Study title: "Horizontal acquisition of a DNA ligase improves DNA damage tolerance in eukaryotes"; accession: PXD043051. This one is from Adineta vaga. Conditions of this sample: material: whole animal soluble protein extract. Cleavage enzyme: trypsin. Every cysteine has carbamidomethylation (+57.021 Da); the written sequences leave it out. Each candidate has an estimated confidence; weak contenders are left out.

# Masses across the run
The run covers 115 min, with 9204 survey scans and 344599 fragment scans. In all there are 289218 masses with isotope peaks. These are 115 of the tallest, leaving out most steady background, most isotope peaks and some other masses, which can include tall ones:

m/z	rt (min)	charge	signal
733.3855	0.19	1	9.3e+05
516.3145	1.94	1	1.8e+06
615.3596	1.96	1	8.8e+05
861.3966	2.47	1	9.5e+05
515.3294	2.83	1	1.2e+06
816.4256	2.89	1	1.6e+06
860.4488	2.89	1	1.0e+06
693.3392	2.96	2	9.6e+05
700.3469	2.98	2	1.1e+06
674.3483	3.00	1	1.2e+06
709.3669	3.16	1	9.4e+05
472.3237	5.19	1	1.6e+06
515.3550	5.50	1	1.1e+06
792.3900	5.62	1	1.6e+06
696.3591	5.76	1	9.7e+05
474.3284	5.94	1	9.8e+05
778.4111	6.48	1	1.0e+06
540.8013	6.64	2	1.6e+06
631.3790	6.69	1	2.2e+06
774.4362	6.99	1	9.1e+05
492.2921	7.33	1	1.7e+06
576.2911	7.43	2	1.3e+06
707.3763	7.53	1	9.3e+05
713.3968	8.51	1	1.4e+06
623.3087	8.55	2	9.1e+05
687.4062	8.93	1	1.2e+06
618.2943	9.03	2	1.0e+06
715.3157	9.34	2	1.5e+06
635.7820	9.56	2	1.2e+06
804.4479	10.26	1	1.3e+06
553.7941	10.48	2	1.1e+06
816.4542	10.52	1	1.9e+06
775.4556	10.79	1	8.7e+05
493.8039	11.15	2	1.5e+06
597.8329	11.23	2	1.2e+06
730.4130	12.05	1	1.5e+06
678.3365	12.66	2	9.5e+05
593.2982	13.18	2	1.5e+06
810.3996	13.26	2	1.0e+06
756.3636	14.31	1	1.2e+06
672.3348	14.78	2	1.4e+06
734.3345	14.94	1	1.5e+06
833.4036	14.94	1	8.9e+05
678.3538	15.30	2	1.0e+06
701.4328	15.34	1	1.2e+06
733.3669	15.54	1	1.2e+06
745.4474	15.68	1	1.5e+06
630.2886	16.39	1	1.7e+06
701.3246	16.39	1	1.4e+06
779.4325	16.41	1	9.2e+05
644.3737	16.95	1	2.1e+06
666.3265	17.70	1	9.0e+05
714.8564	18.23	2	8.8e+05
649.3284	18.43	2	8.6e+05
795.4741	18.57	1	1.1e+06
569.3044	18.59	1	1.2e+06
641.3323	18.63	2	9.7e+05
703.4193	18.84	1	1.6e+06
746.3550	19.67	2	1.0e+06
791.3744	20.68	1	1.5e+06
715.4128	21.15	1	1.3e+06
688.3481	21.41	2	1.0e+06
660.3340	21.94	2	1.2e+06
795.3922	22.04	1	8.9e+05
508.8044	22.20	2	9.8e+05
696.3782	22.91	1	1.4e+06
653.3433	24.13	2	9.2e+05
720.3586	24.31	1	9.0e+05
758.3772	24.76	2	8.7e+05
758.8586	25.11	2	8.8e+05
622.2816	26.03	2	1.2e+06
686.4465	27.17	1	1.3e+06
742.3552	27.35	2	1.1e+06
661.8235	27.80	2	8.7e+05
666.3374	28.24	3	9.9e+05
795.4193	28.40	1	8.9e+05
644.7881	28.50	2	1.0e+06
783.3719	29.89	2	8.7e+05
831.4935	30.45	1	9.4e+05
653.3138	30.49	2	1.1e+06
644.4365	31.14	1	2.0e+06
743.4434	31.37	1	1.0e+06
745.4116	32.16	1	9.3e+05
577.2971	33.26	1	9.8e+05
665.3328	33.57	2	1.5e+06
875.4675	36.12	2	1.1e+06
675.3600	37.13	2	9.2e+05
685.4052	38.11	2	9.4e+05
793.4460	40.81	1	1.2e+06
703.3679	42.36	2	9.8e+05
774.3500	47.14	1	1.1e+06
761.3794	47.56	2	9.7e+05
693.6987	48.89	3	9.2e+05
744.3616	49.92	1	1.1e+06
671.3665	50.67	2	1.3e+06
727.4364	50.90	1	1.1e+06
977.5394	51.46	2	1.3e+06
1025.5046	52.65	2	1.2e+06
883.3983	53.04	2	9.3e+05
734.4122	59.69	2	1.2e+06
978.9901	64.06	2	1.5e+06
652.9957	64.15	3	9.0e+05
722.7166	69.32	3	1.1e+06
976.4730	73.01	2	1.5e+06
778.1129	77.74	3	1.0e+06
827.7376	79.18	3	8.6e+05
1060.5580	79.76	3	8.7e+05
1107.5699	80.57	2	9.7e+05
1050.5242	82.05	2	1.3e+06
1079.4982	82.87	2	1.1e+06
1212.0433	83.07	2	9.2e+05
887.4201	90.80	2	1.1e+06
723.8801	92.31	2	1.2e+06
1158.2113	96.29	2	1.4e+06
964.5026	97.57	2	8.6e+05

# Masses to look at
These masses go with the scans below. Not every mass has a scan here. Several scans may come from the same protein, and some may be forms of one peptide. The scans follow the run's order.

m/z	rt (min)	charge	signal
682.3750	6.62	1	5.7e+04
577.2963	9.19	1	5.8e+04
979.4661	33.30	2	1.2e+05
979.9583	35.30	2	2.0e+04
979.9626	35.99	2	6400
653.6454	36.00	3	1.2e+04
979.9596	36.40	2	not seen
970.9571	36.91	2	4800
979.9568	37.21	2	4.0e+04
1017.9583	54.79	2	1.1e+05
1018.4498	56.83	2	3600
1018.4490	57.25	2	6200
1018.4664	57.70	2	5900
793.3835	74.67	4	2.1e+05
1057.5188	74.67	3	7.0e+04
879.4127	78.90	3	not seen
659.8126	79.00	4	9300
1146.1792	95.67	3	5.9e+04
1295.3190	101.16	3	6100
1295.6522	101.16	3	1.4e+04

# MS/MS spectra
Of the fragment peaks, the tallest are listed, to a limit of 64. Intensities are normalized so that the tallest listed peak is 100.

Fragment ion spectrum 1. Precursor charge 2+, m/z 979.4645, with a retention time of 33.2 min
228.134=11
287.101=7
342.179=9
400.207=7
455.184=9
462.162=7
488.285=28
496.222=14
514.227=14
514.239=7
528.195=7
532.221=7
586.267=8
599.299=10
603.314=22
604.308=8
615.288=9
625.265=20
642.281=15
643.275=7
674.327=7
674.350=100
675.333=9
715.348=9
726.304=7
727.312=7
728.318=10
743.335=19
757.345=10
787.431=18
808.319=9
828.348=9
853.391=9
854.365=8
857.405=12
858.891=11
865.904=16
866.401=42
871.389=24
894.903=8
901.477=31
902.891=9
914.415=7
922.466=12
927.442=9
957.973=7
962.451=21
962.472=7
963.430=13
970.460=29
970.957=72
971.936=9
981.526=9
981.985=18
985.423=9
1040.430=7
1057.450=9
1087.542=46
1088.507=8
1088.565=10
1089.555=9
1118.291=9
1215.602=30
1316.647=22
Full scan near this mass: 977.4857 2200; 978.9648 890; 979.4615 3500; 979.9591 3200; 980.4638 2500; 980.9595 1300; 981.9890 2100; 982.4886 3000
Matched peaks: 228.134 b2 | 287.101 int. NGD | 342.179 b3 | 488.285 y5 | 496.222 b5-H2O | 514.227 b5 | 599.299 y12-H2O(2+) | 603.314 y6 | 625.265 b6-NH3 | 642.281 b6 | 674.350 y7 | 726.304 b7-NH3 | 743.335 b7 | 787.431 y8 | 853.391 b8-H2O | 854.365 b8-NH3 | 865.904 y17(2+) | 871.389 b8 | 901.477 y9 | 970.460 prec-H2O(2+) | 970.957 prec-NH3(2+) | 1040.430 b10-NH3 | 1057.450 b10 | 1087.542 y11 | 1215.602 y12 | 1316.647 y13
Peptide candidates:
  NLNGDQTQGENIADNGGIK - secure
Source protein: Uncharacterized protein (XAT740_LOCUS28248, A0A815CT32, Adineta ricciae)

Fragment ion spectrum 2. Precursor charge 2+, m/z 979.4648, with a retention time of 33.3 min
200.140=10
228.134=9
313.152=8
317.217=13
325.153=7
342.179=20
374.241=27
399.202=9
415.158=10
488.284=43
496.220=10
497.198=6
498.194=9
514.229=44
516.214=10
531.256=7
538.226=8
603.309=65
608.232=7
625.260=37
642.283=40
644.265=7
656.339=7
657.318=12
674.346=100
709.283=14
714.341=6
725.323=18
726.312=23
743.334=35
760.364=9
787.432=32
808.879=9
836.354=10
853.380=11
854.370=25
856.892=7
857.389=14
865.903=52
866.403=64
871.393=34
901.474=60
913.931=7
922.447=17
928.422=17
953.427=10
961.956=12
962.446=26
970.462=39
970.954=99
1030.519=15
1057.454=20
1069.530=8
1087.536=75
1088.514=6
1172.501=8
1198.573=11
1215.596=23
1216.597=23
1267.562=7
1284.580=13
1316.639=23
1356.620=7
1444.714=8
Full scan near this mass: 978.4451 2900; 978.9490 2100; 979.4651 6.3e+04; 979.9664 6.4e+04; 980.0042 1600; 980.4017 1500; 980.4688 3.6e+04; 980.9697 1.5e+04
The same precursor as scan 1 and at about the same time. The peaks in common include scan 1's y6, y7, y8, y9, y11, y12, y13 and y17(2+).
Matched peaks: 200.140 a2 | 228.134 b2 | 317.217 y3 | 325.153 b3-NH3 | 342.179 b3 | 374.241 y4 | 399.202 b4 | 415.158 int. NGDQ | 488.284 y5 | 496.220 b5-H2O | 497.198 b5-NH3 | 514.229 b5 | 603.309 y6 | 625.260 b6-NH3 | 642.283 b6 | 656.339 y7-H2O | 657.318 y7-NH3 | 674.346 y7 | 714.341 y14-NH3(2+) | 725.323 b7-H2O | 726.312 b7-NH3 | 743.334 b7 | 787.432 y8 | 808.879 y16(2+) | 853.380 b8-H2O | 854.370 b8-NH3 | 856.892 y17-H2O(2+) | 857.389 y17-NH3(2+) | 865.903 y17(2+) | 866.403 y17(2+) isotope | 871.393 b8 | 901.474 y9 | 913.931 y18-NH3(2+) | 922.447 y18(2+) | 928.422 b9 | 970.462 prec-H2O(2+) | 970.954 prec-NH3(2+) | 1030.519 y10 | 1057.454 b10 | 1069.530 y11-H2O | 1087.536 y11 | 1198.573 y12-NH3 | 1215.596 y12 | 1216.597 y12 isotope | 1267.562 b12-NH3 | 1284.580 b12 | 1316.639 y13 | 1444.714 y14
Peptide candidates:
  NLNGDQTQGENIADNGGIK - secure
Source protein: Uncharacterized protein (XAT740_LOCUS28248, A0A815CT32, Adineta ricciae)

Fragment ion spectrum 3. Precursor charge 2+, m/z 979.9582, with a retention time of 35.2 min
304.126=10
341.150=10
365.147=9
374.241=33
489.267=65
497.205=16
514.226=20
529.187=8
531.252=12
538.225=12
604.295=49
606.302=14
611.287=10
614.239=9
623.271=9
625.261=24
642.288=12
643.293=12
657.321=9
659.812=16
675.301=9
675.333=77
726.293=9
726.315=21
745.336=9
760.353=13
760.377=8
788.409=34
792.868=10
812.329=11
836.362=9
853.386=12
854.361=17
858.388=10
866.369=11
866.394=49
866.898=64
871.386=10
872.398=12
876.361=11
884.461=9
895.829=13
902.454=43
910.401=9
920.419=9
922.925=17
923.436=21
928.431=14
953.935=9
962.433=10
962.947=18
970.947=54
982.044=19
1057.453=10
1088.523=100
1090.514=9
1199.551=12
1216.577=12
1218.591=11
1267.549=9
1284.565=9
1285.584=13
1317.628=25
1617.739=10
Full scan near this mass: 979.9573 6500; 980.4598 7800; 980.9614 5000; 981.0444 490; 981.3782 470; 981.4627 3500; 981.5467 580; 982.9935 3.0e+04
Relative to scan 2, this peptide measures about 0.99 Da heavier. The peaks in common include that scan's b5, b6, b8, b10, b12 and y4. Shifted by that mass: scan 2's y5 to 489.267, y6 to 604.295, y7 to 675.333, y8 to 788.409, y9 to 902.454.
Matched peaks: 374.241 y4 | 489.267 y5 | 497.205 b5-NH3 | 514.226 b5 | 604.295 y6 | 625.261 b6-NH3 | 642.288 b6 | 657.321 y7-H2O | 675.333 y7 | 726.315 b7-NH3 | 788.409 y8 | 853.386 b8-H2O | 854.361 b8-NH3 | 866.394 y17(2+) | 866.898 y17(2+) isotope | 871.386 b8 | 884.461 y9-H2O | 902.454 y9 | 910.401 b9-H2O | 922.925 y18(2+) | 970.947 prec-H2O(2+) | 1057.453 b10 | 1088.523 y11 | 1199.551 y12-NH3 | 1216.577 y12 | 1267.549 b12-NH3 | 1284.565 b12 | 1317.628 y13 | 1617.739 y16
Peptide candidates:
  NLNGDQTQGENIADN(+0.98)GGIK - secure
Source protein: Uncharacterized protein (XAT740_LOCUS28248, A0A815CT32, Adineta ricciae)

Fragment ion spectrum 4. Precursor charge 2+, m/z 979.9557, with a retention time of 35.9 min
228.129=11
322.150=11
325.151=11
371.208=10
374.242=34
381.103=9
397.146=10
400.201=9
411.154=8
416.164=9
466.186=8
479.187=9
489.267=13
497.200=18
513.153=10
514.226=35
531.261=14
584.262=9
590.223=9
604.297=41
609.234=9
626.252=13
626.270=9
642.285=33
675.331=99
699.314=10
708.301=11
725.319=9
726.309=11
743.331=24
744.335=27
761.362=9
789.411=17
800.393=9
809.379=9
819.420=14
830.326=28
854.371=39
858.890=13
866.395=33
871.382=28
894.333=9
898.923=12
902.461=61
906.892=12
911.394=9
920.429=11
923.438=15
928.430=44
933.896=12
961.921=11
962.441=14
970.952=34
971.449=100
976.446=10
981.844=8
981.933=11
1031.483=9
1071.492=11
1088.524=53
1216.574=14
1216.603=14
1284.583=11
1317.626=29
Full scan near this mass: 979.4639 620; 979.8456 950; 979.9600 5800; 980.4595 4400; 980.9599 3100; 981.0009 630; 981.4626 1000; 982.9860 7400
The same precursor as scan 3. Shared peaks include that scan's y5, y6, y7, y9, y11, y12, y13 and y17(2+).
Matched peaks: 325.151 b3-NH3 | 374.242 y4 | 489.267 y5 | 497.200 b5-NH3 | 514.226 b5 | 604.297 y6 | 642.285 b6 | 675.331 y7 | 725.319 b7-H2O | 726.309 b7-NH3 | 743.331 b7 | 809.379 y16(2+) | 854.371 b8-NH3 | 866.395 y17(2+) | 871.382 b8 | 902.461 y9 | 911.394 b9-NH3 | 970.952 prec-H2O(2+) | 971.449 prec-NH3(2+) | 1071.492 y11-NH3 | 1088.524 y11 | 1216.574 y12 | 1284.583 b12 | 1317.626 y13
Peptide candidates:
  NLNGDQTQGENIADN(+0.98)GGIK - secure
Source protein: Uncharacterized protein (XAT740_LOCUS28248, A0A815CT32, Adineta ricciae)

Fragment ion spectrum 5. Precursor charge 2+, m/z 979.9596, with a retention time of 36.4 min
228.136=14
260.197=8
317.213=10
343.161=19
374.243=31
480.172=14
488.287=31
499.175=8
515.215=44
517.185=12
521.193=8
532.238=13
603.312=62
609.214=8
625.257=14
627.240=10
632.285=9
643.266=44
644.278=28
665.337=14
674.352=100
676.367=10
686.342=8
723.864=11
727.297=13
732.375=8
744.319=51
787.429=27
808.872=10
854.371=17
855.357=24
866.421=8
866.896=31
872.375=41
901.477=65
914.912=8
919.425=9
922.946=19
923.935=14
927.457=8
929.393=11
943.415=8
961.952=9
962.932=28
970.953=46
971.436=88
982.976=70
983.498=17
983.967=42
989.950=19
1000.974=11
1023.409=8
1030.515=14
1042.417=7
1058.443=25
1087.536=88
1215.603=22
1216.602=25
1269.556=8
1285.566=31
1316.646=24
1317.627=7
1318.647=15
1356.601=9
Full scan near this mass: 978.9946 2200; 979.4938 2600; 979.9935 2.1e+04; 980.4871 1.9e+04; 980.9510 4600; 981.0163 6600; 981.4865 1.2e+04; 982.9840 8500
Relative to scan 2, this peptide measures about 0.99 Da heavier. Recurring here: that scan's y7, y8, y9, y10, y11, y12, y13 and y16(2+). Moved by the same mass: that scan's b3 to 343.161, b5 to 515.215, b6 to 643.266, b7 to 744.319, b8 to 872.375.
Matched peaks: 228.136 b2 | 260.197 y2 | 317.213 y3 | 343.161 b3 | 374.243 y4 | 488.287 y5 | 515.215 b5 | 603.312 y6 | 625.257 b6-H2O | 643.266 b6 | 674.352 y7 | 727.297 b7-NH3 | 744.319 b7 | 787.429 y8 | 808.872 y16(2+) | 854.371 b8-H2O | 855.357 b8-NH3 | 872.375 b8 | 901.477 y9 | 922.946 y18(2+) | 929.393 b9 | 970.953 prec-H2O(2+) | 971.436 prec-NH3(2+) | 1030.515 y10 | 1058.443 b10 | 1087.536 y11 | 1215.603 y12 | 1216.602 y12 isotope | 1285.566 b12 | 1316.646 y13 | 1356.601 b13
Peptide candidates:
  NLN(+0.98)GDQTQGENIADNGGIK - probable
  N(+0.98)LNGDQTQGENIADNGGIK - outside chance
Positional isomers that this scan does not fully resolve.
Source protein: Uncharacterized protein (XAT740_LOCUS28248, A0A815CT32, Adineta ricciae)

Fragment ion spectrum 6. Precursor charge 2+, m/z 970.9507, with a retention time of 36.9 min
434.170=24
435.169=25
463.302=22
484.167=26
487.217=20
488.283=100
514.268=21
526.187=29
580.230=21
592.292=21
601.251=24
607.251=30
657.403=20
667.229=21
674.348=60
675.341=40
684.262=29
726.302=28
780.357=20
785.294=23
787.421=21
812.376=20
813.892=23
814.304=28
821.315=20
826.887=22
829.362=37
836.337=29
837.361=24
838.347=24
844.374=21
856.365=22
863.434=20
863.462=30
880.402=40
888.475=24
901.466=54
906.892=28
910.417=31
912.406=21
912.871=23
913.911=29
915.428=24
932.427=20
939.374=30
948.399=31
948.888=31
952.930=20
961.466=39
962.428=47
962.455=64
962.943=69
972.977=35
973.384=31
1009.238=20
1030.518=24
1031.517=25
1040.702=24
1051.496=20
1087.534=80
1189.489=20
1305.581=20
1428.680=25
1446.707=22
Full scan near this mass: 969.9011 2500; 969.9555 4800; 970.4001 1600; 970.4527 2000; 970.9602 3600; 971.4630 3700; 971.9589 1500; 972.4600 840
Matched peaks: 488.283 y5 | 607.251 b6-H2O | 674.348 y7 | 726.302 b7 | 780.357 y15(2+) | 787.421 y8 | 836.337 b8-H2O | 901.466 y9 | 913.911 y18(2+) | 962.428 prec-NH3(2+) | 1030.518 y10 | 1031.517 y10 isotope | 1087.534 y11
Peptide candidates:
  NLN(-17.03)GDQTQGENIADNGGIK - outside chance
  N(-17.03)LNGDQTQGENIADNGGIK - outside chance
  NLNGDQ(-17.03)TQGENIADNGGIK - outside chance
Positional isomers that this scan does not fully resolve.
Source protein: Uncharacterized protein (XAT740_LOCUS28248, A0A815CT32, Adineta ricciae), if the peptide is right

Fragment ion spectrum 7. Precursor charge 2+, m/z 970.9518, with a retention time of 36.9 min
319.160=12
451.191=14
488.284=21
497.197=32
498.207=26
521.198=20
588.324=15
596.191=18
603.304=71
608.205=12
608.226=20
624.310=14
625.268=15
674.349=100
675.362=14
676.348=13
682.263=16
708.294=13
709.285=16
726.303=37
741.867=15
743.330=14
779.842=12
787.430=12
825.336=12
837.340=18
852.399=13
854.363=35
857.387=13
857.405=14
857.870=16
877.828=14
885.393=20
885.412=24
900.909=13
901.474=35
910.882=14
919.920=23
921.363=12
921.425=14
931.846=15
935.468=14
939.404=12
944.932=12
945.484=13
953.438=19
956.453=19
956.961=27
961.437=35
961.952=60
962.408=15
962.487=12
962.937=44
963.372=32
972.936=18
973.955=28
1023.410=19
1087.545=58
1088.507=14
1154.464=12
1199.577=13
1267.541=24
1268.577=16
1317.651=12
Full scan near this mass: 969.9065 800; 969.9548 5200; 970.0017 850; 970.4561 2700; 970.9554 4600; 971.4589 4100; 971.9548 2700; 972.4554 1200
Matched peaks: 488.284 y5 | 497.197 b5 | 603.304 y6 | 608.226 b6-NH3 | 625.268 b6 | 674.349 y7 | 708.294 b7-H2O | 709.285 b7-NH3 | 726.303 b7 | 787.430 y8 | 837.340 b8-NH3 | 854.363 b8 | 857.387 y17(2+) | 901.474 y9 | 961.952 prec-H2O(2+) | 1023.410 b10-NH3 | 1087.545 y11 | 1154.464 b11 | 1267.541 b12
Peptide candidates:
  NLN(-17.03)GDQTQGENIADNGGIK - uncertain
  NLNGDQ(-17.03)TQGENIADNGGIK - outside chance
  N(-17.03)LNGDQTQGENIADNGGIK - outside chance
Positional isomers that this scan does not fully resolve.
Source protein: Uncharacterized protein (XAT740_LOCUS28248, A0A815CT32, Adineta ricciae), if the peptide is right

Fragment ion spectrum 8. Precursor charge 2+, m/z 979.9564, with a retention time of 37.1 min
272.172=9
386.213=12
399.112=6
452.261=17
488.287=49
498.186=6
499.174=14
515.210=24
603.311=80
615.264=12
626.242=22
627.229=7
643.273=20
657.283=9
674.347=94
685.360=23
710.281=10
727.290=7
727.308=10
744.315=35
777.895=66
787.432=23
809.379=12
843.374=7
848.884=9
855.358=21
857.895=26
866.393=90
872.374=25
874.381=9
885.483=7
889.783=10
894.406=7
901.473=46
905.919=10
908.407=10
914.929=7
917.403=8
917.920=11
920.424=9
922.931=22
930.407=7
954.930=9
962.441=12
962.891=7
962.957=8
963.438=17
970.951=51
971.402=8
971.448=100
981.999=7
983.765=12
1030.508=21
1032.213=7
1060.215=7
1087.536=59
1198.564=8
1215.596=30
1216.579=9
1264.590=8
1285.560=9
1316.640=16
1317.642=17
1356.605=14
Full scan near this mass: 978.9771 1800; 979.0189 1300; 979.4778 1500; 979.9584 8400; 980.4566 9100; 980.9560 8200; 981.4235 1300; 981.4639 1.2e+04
The same precursor as scan 5. Shared peaks include scan 5's y7, y8, y9, y10, y11, y12, y13 and y18(2+).
Matched peaks: 488.287 y5 | 498.186 b5-NH3 | 515.210 b5 | 603.311 y6 | 626.242 b6-NH3 | 643.273 b6 | 674.347 y7 | 727.290 b7-NH3 | 744.315 b7 | 787.432 y8 | 855.358 b8-NH3 | 866.393 y17(2+) | 872.374 b8 | 901.473 y9 | 922.931 y18(2+) | 970.951 prec-H2O(2+) | 971.448 prec-NH3(2+) | 1030.508 y10 | 1087.536 y11 | 1198.564 y12-NH3 | 1215.596 y12 | 1285.560 b12 | 1316.640 y13 | 1317.642 y13 isotope | 1356.605 b13
Peptide candidates:
  NLN(+0.98)GDQTQGENIADNGGIK - probable
Source protein: Uncharacterized protein (XAT740_LOCUS28248, A0A815CT32, Adineta ricciae)

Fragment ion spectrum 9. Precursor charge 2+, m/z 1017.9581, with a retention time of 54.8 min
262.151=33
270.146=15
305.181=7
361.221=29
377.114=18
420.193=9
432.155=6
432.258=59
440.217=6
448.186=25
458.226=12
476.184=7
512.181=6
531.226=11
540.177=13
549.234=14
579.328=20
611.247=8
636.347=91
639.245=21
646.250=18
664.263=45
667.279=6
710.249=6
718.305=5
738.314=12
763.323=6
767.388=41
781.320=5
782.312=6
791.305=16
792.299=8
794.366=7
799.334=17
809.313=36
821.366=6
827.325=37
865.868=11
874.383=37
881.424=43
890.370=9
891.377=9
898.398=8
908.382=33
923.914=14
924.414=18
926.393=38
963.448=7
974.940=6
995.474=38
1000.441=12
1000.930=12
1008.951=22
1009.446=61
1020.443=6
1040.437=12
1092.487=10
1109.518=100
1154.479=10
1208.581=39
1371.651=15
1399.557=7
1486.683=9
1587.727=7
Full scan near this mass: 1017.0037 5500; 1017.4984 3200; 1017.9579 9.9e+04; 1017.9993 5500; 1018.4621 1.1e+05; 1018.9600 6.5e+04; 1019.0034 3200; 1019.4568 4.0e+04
Matched peaks: 262.151 y2 | 270.146 b3-H2O | 361.221 y3 | 377.114 int. CTD | 420.193 a4 | 432.258 y4 | 448.186 b4 | 476.184 int. VCTD | 531.226 b5-H2O | 540.177 int. CTDY | 549.234 b5 | 579.328 y5 | 636.347 y6 | 646.250 b6-H2O | 664.263 b6 | 767.388 y7 | 794.366 y14(2+) | 799.334 a7 | 809.313 b7-H2O | 827.325 b7 | 865.868 y15-NH3(2+) | 874.383 y15(2+) | 881.424 y8 | 898.398 a8 | 908.382 b8-H2O | 923.914 y16(2+) | 924.414 y16(2+) isotope | 926.393 b8 | 995.474 y9 | 1008.951 prec-H2O(2+) | 1009.446 prec-NH3(2+) | 1040.437 b9 | 1092.487 y10-NH3 | 1109.518 y10 | 1154.479 b10 | 1208.581 y11 | 1371.651 y12 | 1399.557 b12 | 1486.683 y13 | 1587.727 y14
Peptide candidates:
  STVCTDYVNNNMGFAVSR - secure
Source protein: Uncharacterized protein (XAT740_LOCUS28248, A0A815CT32, Adineta ricciae)

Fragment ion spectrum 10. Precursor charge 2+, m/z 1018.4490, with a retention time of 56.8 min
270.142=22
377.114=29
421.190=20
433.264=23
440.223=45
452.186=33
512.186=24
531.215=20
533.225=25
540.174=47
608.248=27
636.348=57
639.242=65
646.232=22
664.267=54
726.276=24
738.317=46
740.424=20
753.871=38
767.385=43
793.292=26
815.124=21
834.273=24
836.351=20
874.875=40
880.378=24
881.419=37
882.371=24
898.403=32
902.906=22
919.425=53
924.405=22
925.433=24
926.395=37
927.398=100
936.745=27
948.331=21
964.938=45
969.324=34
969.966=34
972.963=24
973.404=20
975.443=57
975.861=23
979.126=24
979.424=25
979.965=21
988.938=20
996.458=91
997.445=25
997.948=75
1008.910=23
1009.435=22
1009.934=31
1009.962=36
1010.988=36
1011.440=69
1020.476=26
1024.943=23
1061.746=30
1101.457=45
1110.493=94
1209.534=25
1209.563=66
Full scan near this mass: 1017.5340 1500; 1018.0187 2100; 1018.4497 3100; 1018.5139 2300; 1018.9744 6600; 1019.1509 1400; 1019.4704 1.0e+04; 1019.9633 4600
Relative to scan 9, this peptide measures about 0.98 Da heavier. The peaks in common include scan 9's b6, b8, y6, y7 and y8. Shifted by that mass, divided by the ion's charge: scan 9's y9 to 996.458, y10 to 1110.493, y11 to 1209.563, y15(2+) to 874.875, y16(2+) to 924.405.
Matched peaks: 270.142 b3-H2O | 377.114 int. CTD | 531.215 b5-H2O | 540.174 int. CTDY | 636.348 y6 | 664.267 b6 | 767.385 y7 | 874.875 y15(2+) | 881.419 y8 | 898.403 a8 | 924.405 y16(2+) | 926.395 b8 | 979.424 y9-NH3 | 996.458 y9 | 1009.435 prec-H2O(2+) | 1009.934 prec-NH3(2+) | 1110.493 y10 | 1209.563 y11
Peptide candidates:
  STVCTDYVNN(+0.98)NMGFAVSR - favoured
  STVCTDYVNNN(+0.98)MGFAVSR - outside chance
Positional isomers that this scan does not fully resolve.
Source protein: Uncharacterized protein (XAT740_LOCUS28248, A0A815CT32, Adineta ricciae)

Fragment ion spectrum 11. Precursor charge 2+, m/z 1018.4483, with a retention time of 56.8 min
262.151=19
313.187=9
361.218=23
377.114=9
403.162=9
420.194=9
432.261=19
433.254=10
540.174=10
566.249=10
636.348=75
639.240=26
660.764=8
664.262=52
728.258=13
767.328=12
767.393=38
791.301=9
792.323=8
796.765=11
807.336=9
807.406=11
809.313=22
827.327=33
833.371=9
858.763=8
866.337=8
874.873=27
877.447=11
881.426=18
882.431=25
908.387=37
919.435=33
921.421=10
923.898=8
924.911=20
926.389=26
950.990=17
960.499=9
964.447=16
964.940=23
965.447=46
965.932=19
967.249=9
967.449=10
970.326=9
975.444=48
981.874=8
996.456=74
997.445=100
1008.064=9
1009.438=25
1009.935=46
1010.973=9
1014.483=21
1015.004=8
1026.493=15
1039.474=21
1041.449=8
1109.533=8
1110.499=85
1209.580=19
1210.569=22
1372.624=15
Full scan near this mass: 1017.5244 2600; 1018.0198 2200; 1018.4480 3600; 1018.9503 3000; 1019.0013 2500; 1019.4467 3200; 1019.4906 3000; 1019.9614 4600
Against scan 9, the neutral mass is about 0.98 Da heavier. Shared peaks include that scan's b7, b8, y2, y3, y4, y6, y7 and y8. Shifted by that mass, divided by the ion's charge: scan 9's y9 to 996.456, y10 to 1110.499, y11 to 1209.580, y12 to 1372.624, y15(2+) to 874.873.
Matched peaks: 262.151 y2 | 361.218 y3 | 377.114 int. CTD | 432.261 y4 | 540.174 int. CTDY | 636.348 y6 | 664.262 b6 | 767.393 y7 | 809.313 b7-H2O | 827.327 b7 | 874.873 y15(2+) | 881.426 y8 | 908.387 b8-H2O | 926.389 b8 | 965.932 y17-H2O(2+) | 996.456 y9 | 1009.438 prec-H2O(2+) | 1009.935 prec-NH3(2+) | 1110.499 y10 | 1209.580 y11 | 1372.624 y12
Peptide candidates:
  STVCTDYVNN(+0.98)NMGFAVSR - probable
  STVCTDYVNNN(+0.98)MGFAVSR - outside chance
Positional isomers that this scan does not fully resolve.
Source protein: Uncharacterized protein (XAT740_LOCUS28248, A0A815CT32, Adineta ricciae)

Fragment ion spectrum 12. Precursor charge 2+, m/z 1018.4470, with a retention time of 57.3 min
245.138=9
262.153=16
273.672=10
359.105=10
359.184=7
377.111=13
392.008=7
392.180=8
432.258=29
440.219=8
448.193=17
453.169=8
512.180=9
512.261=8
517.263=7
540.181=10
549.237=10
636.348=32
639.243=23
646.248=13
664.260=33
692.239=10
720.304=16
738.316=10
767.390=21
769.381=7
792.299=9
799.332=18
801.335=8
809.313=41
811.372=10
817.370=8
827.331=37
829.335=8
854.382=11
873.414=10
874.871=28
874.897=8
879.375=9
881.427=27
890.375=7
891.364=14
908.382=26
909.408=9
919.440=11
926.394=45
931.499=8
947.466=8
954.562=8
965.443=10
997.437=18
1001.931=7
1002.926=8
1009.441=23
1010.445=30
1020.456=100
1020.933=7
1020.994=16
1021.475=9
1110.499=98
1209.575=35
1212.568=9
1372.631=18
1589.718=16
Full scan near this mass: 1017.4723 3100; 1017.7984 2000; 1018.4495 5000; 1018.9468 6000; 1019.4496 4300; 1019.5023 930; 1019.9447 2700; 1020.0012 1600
Same precursor as scan 11 and at about the same time. Shared peaks include scan 11's y4, y6, y7, y8, y10, y11, y12 and y15(2+).
Matched peaks: 262.153 y2 | 359.105 int. CTD-H2O | 377.111 int. CTD | 432.258 y4 | 448.193 b4 | 540.181 int. CTDY | 549.237 b5 | 636.348 y6 | 646.248 b6-H2O | 664.260 b6 | 767.390 y7 | 799.332 a7 | 809.313 b7-H2O | 827.331 b7 | 874.871 y15(2+) | 881.427 y8 | 908.382 b8-H2O | 926.394 b8 | 1009.441 prec-H2O(2+) | 1110.499 y10 | 1209.575 y11 | 1372.631 y12
Peptide candidates:
  STVCTDYVNN(+0.98)NMGFAVSR - favoured
  STVCTDYVN(+0.98)NNMGFAVSR - outside chance
  STVCTDYVNNN(+0.98)MGFAVSR - outside chance
Positional isomers that this scan does not fully resolve.
Source protein: Uncharacterized protein (XAT740_LOCUS28248, A0A815CT32, Adineta ricciae)

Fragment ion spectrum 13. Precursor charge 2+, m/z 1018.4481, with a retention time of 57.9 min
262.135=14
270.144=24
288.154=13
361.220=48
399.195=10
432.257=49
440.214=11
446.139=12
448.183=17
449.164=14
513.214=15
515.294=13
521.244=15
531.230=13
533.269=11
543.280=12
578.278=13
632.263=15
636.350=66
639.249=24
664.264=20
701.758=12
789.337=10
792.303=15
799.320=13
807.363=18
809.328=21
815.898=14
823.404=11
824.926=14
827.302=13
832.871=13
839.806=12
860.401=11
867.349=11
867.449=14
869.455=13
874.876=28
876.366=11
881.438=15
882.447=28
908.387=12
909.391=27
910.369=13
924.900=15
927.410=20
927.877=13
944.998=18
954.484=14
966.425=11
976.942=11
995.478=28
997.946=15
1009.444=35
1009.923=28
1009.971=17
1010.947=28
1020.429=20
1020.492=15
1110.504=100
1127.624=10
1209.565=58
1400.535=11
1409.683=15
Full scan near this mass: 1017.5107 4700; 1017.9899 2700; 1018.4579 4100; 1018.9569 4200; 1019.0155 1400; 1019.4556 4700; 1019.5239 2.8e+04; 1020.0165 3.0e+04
Same precursor as scan 11. A modification may sit on another residue here, which would move the fragments between the two sites. Shared peaks include scan 11's b6, y3, y4, y6, y8, y10, y11 and y15(2+).
Matched peaks: 270.144 b3-H2O | 288.154 b3 | 361.220 y3 | 432.257 y4 | 448.183 b4 | 531.230 b5-H2O | 636.350 y6 | 664.264 b6 | 809.328 b7-H2O | 874.876 y15(2+) | 881.438 y8 | 908.387 b8-H2O | 966.425 y17-NH3(2+) | 995.478 y9 | 1009.444 prec-H2O(2+) | 1009.923 prec-NH3(2+) | 1110.504 y10 | 1209.565 y11 | 1400.535 b12
Peptide candidates:
  STVCTDYVN(+0.98)NNMGFAVSR - probable
  STVCTDYVNN(+0.98)NMGFAVSR - outside chance
Positional isomers that this scan does not fully resolve.
Source protein: Uncharacterized protein (XAT740_LOCUS28248, A0A815CT32, Adineta ricciae)

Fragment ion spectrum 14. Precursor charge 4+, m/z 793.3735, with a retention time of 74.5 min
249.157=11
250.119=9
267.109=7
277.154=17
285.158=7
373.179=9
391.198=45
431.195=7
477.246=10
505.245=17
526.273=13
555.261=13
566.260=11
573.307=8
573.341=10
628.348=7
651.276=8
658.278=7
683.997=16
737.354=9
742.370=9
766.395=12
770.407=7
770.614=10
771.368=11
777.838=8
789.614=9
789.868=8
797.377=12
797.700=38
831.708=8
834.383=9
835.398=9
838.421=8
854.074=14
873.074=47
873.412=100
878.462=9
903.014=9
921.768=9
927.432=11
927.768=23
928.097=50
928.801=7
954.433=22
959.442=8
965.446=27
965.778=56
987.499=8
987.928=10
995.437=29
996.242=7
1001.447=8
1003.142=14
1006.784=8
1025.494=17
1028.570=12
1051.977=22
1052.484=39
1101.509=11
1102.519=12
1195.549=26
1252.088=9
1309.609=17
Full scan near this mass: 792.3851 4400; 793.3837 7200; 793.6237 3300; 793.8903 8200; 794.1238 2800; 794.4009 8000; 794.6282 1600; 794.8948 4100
Matched peaks: 249.157 a2 | 267.109 int. HE | 277.154 b2 | 285.158 int. GGIG | 391.198 b3 | 651.276 b6-NH3 | 658.278 y11(2+) | 766.395 y6 | 797.377 y21(3+) | 838.421 b8 | 854.074 y23(3+) | 873.074 y24(3+) | 873.412 b24(3+) | 927.432 y25(3+) | 927.768 y25(3+) isotope | 928.097 y25(3+) 2nd isotope | 965.446 y26(3+) | 965.778 y26(3+) isotope | 995.437 y17(2+) | 1003.142 y27(3+) | 1051.977 y18(2+) | 1052.484 y18(2+) isotope | 1101.509 y19(2+) | 1195.549 y21(2+) | 1252.088 y22(2+) | 1309.609 b24(2+)
Peptide candidates:
  YLNYGGIGMVIGHEITHGFDDDGRQYDK - secure
Source protein: Uncharacterized protein (XAT740_LOCUS28248, A0A815CT32, Adineta ricciae)

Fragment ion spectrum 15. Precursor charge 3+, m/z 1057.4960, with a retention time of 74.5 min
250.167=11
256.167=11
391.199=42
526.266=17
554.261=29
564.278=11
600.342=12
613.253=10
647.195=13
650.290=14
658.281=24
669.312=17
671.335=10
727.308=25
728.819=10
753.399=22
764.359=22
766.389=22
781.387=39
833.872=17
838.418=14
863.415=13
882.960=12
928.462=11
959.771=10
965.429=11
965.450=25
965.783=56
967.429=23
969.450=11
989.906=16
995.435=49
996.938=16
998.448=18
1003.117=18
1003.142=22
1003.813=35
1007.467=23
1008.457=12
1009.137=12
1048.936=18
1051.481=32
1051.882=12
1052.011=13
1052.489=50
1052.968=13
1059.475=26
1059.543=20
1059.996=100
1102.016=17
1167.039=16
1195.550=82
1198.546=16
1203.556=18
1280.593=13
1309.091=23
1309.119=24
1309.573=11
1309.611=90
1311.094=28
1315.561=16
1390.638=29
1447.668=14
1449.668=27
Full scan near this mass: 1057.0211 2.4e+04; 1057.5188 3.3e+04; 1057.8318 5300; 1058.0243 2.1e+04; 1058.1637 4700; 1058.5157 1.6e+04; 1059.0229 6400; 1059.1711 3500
Same neutral mass as scan 14, in a different charge state and at about the same time. Recurring here: scan 14's b8, b24(2+), y6, y11(2+), y17(2+), y21(2+), y26(3+) and y27(3+).
Matched peaks: 391.199 b3 | 526.266 a4 | 554.261 b4 | 650.290 b6-H2O | 658.281 y11(2+) | 753.399 a7 | 764.359 b7-NH3 | 766.389 y6 | 781.387 b7 | 833.872 y14(2+) | 838.418 b8 | 863.415 y7-H2O | 928.462 b17(2+) | 965.450 y26(3+) | 965.783 y26(3+) isotope | 969.450 b9 | 995.435 y17(2+) | 1003.142 y27(3+) | 1051.481 prec-H2O(3+) | 1167.039 y20(2+) | 1195.550 y21(2+) | 1280.593 y23(2+) | 1309.119 y24(2+) | 1309.611 b24(2+) | 1315.561 y11 | 1390.638 y25(2+) | 1447.668 y26(2+)
Peptide candidates:
  YLNYGGIGMVIGHEITHGFDDDGRQYDK - probable
Source protein: Uncharacterized protein (XAT740_LOCUS28248, A0A815CT32, Adineta ricciae)

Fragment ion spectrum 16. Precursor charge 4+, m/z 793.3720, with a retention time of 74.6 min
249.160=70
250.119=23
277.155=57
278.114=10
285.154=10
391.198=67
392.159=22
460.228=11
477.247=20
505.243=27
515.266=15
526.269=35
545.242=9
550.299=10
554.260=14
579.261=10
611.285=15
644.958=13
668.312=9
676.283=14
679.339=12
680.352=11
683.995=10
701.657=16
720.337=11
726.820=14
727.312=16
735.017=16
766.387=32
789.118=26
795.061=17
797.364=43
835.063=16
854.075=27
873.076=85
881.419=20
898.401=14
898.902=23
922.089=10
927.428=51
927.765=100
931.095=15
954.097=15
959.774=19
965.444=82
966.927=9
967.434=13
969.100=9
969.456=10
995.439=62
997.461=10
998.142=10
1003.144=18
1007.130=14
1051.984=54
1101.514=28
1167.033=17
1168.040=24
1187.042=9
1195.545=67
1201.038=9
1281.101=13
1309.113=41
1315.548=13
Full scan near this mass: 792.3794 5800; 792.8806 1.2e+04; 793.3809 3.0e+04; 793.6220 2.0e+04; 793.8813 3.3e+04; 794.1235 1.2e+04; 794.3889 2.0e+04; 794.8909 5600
The same precursor as scan 14 and at about the same time. The peaks in common include that scan's y19(2+), y21(2+), y21(3+), y23(3+), y24(3+), y25(3+), y26(3+) and y27(3+).
Matched peaks: 249.160 a2 | 250.119 int. NY-CO | 277.155 b2 | 278.114 int. NY | 285.154 int. GGIG | 391.198 b3 | 392.159 int. NYGG | 526.269 a4 | 554.260 b4 | 611.285 b5 | 644.958 y16(3+) | 668.312 b6 | 679.339 b13-H2O(2+) | 701.657 y18(3+) | 726.820 y12(2+) | 766.387 y6 | 789.118 prec-NH3(4+) | 797.364 y21(3+) | 835.063 y22(3+) | 854.075 y23(3+) | 873.076 y24(3+) | 881.419 y7 | 898.401 y15(2+) | 898.902 y15(2+) isotope | 927.428 y25(3+) | 927.765 y25(3+) isotope | 965.444 y26(3+) | 966.927 y16(2+) | 967.434 y16(2+) isotope | 969.456 b9 | 995.439 y17(2+) | 1003.144 y27(3+) | 1051.984 y18(2+) | 1101.514 y19(2+) | 1167.033 y20(2+) | 1187.042 y21-NH3(2+) | 1195.545 y21(2+) | 1309.113 y24(2+) | 1315.548 y11
Peptide candidates:
  YLNYGGIGMVIGHEITHGFDDDGRQYDK - secure
Source protein: Uncharacterized protein (XAT740_LOCUS28248, A0A815CT32, Adineta ricciae)

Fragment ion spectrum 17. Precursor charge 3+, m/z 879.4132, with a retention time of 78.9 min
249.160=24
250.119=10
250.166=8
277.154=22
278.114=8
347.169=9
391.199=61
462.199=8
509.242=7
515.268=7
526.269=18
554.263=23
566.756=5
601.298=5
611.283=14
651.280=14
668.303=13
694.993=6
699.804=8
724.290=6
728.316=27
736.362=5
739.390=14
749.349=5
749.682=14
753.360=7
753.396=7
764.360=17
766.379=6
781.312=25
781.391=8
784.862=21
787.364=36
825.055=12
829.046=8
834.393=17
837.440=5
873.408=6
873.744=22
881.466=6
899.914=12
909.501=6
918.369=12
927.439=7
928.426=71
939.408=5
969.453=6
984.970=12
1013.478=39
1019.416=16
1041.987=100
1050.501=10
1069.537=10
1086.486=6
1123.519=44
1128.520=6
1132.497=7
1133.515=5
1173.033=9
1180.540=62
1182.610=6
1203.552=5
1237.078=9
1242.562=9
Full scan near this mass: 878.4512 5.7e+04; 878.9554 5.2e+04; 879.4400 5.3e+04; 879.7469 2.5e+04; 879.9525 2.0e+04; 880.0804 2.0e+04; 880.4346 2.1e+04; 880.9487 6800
Relative to scan 16, the neutral mass is about 534.24 Da lighter. Recurring here: scan 16's b2, b3, b4, b5, b6 and b9. Moved by the same mass, divided by the ion's charge: scan 16's y7 to 347.169 (y3 here), y11 to 781.312 (y7 here), y16(2+) to 699.804 (y12(2+) here), y17(2+) to 728.316 (y13(2+) here), y18(2+) to 784.862 (y14(2+) here).
Matched peaks: 249.160 a2 | 250.119 int. NY-CO | 277.154 b2 | 278.114 int. NY | 347.169 y3 | 391.199 b3 | 462.199 y4 | 526.269 a4 | 554.263 b4 | 566.756 y10(2+) | 611.283 b5 | 651.280 b6-NH3 | 668.303 b6 | 699.804 y12(2+) | 724.290 y6 | 728.316 y13(2+) | 749.349 y21(3+) | 753.396 a7 | 764.360 b7-NH3 | 781.312 y7 | 781.391 b7 | 784.862 y14(2+) | 787.364 y22(3+) | 825.055 y23(3+) | 834.393 y15(2+) | 873.408 prec-H2O(3+) | 873.744 prec-NH3(3+) | 899.914 y16(2+) | 918.369 y8 | 928.426 y17(2+) | 969.453 b9 | 984.970 y18(2+) | 1013.478 y19(2+) | 1019.416 y9 | 1041.987 y20(2+) | 1050.501 b10-H2O | 1123.519 y21(2+) | 1132.497 y10 | 1180.540 y22(2+) | 1237.078 y23(2+)
Peptide candidates:
  YLNYGGIGMVIGHEITHGFDDDGR - secure
Source protein: Uncharacterized protein (XAT740_LOCUS28248, A0A815CT32, Adineta ricciae)

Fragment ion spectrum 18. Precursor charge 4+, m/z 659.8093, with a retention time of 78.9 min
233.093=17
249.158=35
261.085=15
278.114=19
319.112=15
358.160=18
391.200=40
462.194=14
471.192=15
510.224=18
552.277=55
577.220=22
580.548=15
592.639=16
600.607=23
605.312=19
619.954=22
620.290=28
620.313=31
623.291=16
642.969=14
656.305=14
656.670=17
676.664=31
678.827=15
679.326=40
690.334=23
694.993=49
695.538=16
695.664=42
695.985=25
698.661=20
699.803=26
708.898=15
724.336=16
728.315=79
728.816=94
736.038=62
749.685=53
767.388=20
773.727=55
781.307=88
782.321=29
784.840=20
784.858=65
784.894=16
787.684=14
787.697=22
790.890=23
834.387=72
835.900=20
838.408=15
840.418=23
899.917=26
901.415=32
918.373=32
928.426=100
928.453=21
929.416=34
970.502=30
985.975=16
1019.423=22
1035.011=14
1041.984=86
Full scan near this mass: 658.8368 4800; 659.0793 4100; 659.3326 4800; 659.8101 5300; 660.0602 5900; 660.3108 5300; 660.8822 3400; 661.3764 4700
Same neutral mass as scan 17, at another charge and at about the same time. Shared peaks include that scan's y9, y12(2+), y13(2+), y14(2+), y15(2+), y16(2+), y17(2+) and y20(2+).
Matched peaks: 249.158 a2 | 278.114 int. YGG | 391.200 b3 | 462.194 y4 | 577.220 y5 | 694.993 y20(3+) | 699.803 y12(2+) | 728.315 y13(2+) | 728.816 y13(2+) isotope | 781.307 y7 | 784.858 y14(2+) | 834.387 y15(2+) | 838.408 b8 | 899.917 y16(2+) | 918.373 y8 | 928.426 y17(2+) | 928.453 b17(2+) | 1019.423 y9 | 1041.984 y20(2+)
Peptide candidates:
  YLNYGGIGMVIGHEITHGFDDDGR - secure
Source protein: Uncharacterized protein (XAT740_LOCUS28248, A0A815CT32, Adineta ricciae)

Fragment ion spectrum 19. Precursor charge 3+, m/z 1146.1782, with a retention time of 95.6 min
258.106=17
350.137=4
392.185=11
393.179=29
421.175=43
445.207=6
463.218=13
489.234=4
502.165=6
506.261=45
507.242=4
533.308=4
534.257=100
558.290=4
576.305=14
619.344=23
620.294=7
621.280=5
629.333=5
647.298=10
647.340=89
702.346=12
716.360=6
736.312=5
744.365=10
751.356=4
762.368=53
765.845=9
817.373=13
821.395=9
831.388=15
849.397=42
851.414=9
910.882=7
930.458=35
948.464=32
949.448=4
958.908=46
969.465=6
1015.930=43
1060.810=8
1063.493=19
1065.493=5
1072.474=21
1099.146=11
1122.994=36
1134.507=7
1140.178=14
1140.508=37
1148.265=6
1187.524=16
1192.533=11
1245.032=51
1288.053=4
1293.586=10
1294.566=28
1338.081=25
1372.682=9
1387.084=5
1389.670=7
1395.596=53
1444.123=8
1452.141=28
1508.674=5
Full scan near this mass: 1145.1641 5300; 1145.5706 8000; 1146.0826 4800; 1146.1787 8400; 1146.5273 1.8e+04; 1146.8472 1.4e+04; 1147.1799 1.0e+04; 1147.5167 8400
Matched peaks: 258.106 b3 | 350.137 int. ADY | 393.179 a4 | 421.175 b4 | 463.218 int. ADYL | 506.261 a5 | 533.308 y4 | 534.257 b5 | 619.344 a6 | 629.333 b6-H2O | 647.340 b6 | 762.368 b7 | 765.845 y12(2+) | 821.395 y7 | 831.388 b8-H2O | 849.397 b8 | 958.908 y15(2+) | 1015.930 y16(2+) | 1140.178 prec-H2O(3+) | 1140.508 prec-NH3(3+) | 1294.566 y21(2+) | 1338.081 y22(2+) | 1387.084 y23-NH3(2+) | 1395.596 y23(2+) | 1452.141 y24(2+) | 1508.674 y25(2+)
Peptide candidates:
  AADYLLDSIDETVNPCEDFYHFACGSWLK - probable
Source protein: Uncharacterized protein (XAT740_LOCUS28248, A0A815CT32, Adineta ricciae)

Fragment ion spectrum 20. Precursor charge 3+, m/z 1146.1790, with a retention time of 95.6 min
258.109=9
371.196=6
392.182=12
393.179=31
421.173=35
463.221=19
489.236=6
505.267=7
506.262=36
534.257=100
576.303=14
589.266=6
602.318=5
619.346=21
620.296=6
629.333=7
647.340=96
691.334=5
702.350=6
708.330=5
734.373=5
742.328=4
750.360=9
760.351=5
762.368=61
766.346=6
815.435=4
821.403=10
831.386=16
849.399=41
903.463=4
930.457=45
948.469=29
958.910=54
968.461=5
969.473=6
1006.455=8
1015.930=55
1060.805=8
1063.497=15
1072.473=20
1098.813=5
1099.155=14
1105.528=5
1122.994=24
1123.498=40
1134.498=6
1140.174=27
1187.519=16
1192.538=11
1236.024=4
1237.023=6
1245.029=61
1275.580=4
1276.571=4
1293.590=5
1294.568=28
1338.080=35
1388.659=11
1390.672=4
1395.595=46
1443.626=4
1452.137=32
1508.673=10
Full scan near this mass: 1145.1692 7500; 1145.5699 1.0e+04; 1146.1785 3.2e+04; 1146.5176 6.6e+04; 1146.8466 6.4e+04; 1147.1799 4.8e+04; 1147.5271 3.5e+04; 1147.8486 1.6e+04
The same precursor as scan 19 and at about the same time. The peaks in common include scan 19's y7, y15(2+), y16(2+), y21(2+), y22(2+), y23(2+), y24(2+) and y25(2+).
Matched peaks: 258.109 b3 | 392.182 int. DYL | 393.179 a4 | 421.173 b4 | 463.221 int. ADYL | 505.267 int. DYLL | 506.262 a5 | 534.257 b5 | 619.346 a6 | 629.333 b6-H2O | 647.340 b6 | 708.330 y11(2+) | 734.373 a7 | 750.360 y6 | 762.368 b7 | 821.403 y7 | 831.386 b8-H2O | 849.399 b8 | 958.910 y15(2+) | 968.461 y8 | 1015.930 y16(2+) | 1098.813 y27(3+) | 1099.155 y27(3+) isotope | 1105.528 y9 | 1140.174 prec-H2O(3+) | 1294.568 y21(2+) | 1338.080 y22(2+) | 1388.659 b13-H2O | 1395.595 y23(2+) | 1452.137 y24(2+) | 1508.673 y25(2+)
Peptide candidates:
  AADYLLDSIDETVNPCEDFYHFACGSWLK - probable
Source protein: Uncharacterized protein (XAT740_LOCUS28248, A0A815CT32, Adineta ricciae)

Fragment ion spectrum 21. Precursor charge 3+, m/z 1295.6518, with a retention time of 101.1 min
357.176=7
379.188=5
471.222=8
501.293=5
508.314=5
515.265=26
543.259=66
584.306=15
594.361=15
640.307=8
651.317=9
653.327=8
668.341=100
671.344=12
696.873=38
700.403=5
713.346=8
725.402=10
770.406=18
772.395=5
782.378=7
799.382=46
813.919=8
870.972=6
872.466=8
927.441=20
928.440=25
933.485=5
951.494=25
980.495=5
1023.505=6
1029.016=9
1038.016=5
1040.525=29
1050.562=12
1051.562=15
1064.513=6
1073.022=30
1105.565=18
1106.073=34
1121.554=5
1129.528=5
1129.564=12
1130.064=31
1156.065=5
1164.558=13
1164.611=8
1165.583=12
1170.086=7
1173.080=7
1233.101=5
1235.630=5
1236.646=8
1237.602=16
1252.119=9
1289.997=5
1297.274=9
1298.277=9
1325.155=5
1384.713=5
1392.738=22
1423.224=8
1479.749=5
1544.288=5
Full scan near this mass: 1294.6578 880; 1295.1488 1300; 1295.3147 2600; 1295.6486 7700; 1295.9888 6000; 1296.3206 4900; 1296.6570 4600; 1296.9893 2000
Matched peaks: 471.222 int. PSTNA | 508.314 int. PPTIV | 515.265 a5 | 543.259 b5 | 584.306 int. PSTNAI | 594.361 int. PAAILQ | 640.307 b6 | 651.317 y5-NH3 | 668.341 y5 | 696.873 y12(2+) | 770.406 y13(2+) | 799.382 y6 | 813.919 y14(2+) | 927.441 y7 | 928.440 y7 isotope | 933.485 b9-H2O | 951.494 b9 | 1023.505 y8-NH3 | 1040.525 y8 | 1050.562 b10 | 1051.562 b10 isotope | 1105.565 y20(2+) | 1106.073 y20(2+) isotope | 1164.611 b11 | 1170.086 y21(2+) | 1235.630 b12 | 1325.155 y23(2+) | 1392.738 y12
Peptide candidates:
  AWGDLPPTIVNAFYEPSTNAISFPAAILQMPYFNK via the M+1 peak - probable
Source protein: Uncharacterized protein (XAT740_LOCUS28248, A0A815CT32, Adineta ricciae)

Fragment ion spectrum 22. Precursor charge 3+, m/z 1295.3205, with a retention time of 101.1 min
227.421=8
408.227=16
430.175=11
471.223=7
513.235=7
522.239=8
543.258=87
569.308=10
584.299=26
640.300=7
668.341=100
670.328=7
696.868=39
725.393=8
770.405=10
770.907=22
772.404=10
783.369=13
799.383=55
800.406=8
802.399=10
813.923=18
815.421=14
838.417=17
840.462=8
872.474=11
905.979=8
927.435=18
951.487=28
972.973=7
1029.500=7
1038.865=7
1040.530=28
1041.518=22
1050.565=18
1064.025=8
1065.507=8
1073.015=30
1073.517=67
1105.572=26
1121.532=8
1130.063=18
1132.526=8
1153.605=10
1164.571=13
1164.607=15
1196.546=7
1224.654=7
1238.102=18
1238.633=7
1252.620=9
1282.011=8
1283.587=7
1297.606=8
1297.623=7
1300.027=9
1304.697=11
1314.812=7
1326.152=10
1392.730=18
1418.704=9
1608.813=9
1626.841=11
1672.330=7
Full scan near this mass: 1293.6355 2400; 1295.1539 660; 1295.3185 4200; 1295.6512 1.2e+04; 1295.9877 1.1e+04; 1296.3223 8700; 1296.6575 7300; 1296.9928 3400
Matched peaks: 408.227 y3 | 430.175 b4 | 471.223 int. PSTNA | 522.239 int. PYFN | 543.258 b5 | 640.300 b6 | 668.341 y5 | 696.868 y12(2+) | 770.405 y13(2+) | 799.383 y6 | 813.923 y14(2+) | 838.417 b8 | 905.979 y16(2+) | 927.435 y7 | 951.487 b9 | 1040.530 y8 | 1050.565 b10 | 1105.572 y20(2+) | 1153.605 y9 | 1164.607 b11 | 1224.654 y10 | 1392.730 y12 | 1608.813 y14-H2O | 1626.841 y14
Peptide candidates:
  AWGDLPPTIVNAFYEPSTNAISFPAAILQMPYFNK - secure
Source protein: Uncharacterized protein (XAT740_LOCUS28248, A0A815CT32, Adineta ricciae)

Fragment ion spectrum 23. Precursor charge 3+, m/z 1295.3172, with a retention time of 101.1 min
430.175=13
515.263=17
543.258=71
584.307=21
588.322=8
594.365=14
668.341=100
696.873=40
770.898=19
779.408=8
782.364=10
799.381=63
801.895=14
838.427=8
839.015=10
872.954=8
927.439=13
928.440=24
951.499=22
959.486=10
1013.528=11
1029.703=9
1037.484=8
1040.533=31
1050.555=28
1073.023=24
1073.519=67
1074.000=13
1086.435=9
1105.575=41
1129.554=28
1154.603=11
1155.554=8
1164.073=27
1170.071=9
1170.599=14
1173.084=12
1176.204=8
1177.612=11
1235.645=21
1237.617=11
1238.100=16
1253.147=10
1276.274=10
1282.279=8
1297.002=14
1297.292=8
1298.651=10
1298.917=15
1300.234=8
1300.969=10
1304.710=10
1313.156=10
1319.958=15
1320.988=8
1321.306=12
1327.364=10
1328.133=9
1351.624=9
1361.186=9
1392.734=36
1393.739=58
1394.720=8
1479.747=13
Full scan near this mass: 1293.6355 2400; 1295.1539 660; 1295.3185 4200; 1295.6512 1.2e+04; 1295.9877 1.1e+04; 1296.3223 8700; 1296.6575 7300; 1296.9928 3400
The same precursor as scan 22 and at about the same time. Recurring here: scan 22's b10, y5, y6, y7, y8, y12, y12(2+) and y20(2+).
Matched peaks: 430.175 b4 | 515.263 a5 | 543.258 b5 | 584.307 int. PSTNAI | 594.365 int. PAAILQ | 668.341 y5 | 696.873 y12(2+) | 782.364 y6-NH3 | 799.381 y6 | 927.439 y7 | 951.499 b9 | 1013.528 y18(2+) | 1040.533 y8 | 1050.555 b10 | 1105.575 y20(2+) | 1235.645 b12 | 1392.734 y12 | 1393.739 y12 isotope
Peptide candidates:
  AWGDLPPTIVNAFYEPSTNAISFPAAILQMPYFNK - probable
Source protein: Uncharacterized protein (XAT740_LOCUS28248, A0A815CT32, Adineta ricciae)

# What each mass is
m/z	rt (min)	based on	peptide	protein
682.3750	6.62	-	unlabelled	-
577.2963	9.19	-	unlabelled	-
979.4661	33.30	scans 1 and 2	NLNGDQTQGENIADNGGIK	Uncharacterized protein (A0A815CT32)
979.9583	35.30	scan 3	NLNGDQTQGENIADN(+0.98)GGIK	Uncharacterized protein (A0A815CT32)
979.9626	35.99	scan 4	NLNGDQTQGENIADN(+0.98)GGIK	Uncharacterized protein (A0A815CT32)
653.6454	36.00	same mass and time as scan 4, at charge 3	NLNGDQTQGENIADN(+0.98)GGIK	Uncharacterized protein (A0A815CT32)
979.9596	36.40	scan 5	NLN(+0.98)GDQTQGENIADNGGIK (site uncertain)	Uncharacterized protein (A0A815CT32)
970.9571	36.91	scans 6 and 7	NLN(-17.03)GDQTQGENIADNGGIK (only a guess)	Uncharacterized protein (A0A815CT32), if the peptide is right
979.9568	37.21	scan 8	NLN(+0.98)GDQTQGENIADNGGIK	Uncharacterized protein (A0A815CT32)
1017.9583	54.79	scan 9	STVCTDYVNNNMGFAVSR	Uncharacterized protein (A0A815CT32)
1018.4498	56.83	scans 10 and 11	STVCTDYVNN(+0.98)NMGFAVSR (site uncertain)	Uncharacterized protein (A0A815CT32)
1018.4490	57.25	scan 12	STVCTDYVNN(+0.98)NMGFAVSR (site uncertain)	Uncharacterized protein (A0A815CT32)
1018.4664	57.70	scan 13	STVCTDYVN(+0.98)NNMGFAVSR (site uncertain)	Uncharacterized protein (A0A815CT32)
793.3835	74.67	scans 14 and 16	YLNYGGIGMVIGHEITHGFDDDGRQYDK	Uncharacterized protein (A0A815CT32)
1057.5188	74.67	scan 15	YLNYGGIGMVIGHEITHGFDDDGRQYDK	Uncharacterized protein (A0A815CT32)
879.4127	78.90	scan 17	YLNYGGIGMVIGHEITHGFDDDGR	Uncharacterized protein (A0A815CT32)
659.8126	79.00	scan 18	YLNYGGIGMVIGHEITHGFDDDGR	Uncharacterized protein (A0A815CT32)
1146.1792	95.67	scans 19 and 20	AADYLLDSIDETVNPCEDFYHFACGSWLK	Uncharacterized protein (A0A815CT32)
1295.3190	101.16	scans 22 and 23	AWGDLPPTIVNAFYEPSTNAISFPAAILQMPYFNK	Uncharacterized protein (A0A815CT32)
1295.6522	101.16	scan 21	AWGDLPPTIVNAFYEPSTNAISFPAAILQMPYFNK via the M+1 peak	Uncharacterized protein (A0A815CT32)

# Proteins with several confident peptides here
- Scans 1, 2, 3, 4, 5, 8, 9, 10, 11, 12, 13, 14, 15, 16, 17, 18, 19, 20, 21, 22 and 23: 6 peptides of Uncharacterized protein (XAT740_LOCUS28248, A0A815CT32, Adineta ricciae). These scans cover residues 78-106, 405-422, 531-565, 570-597 and 635-653 of its 1984 residues. Scans 6 and 7 may belong here too.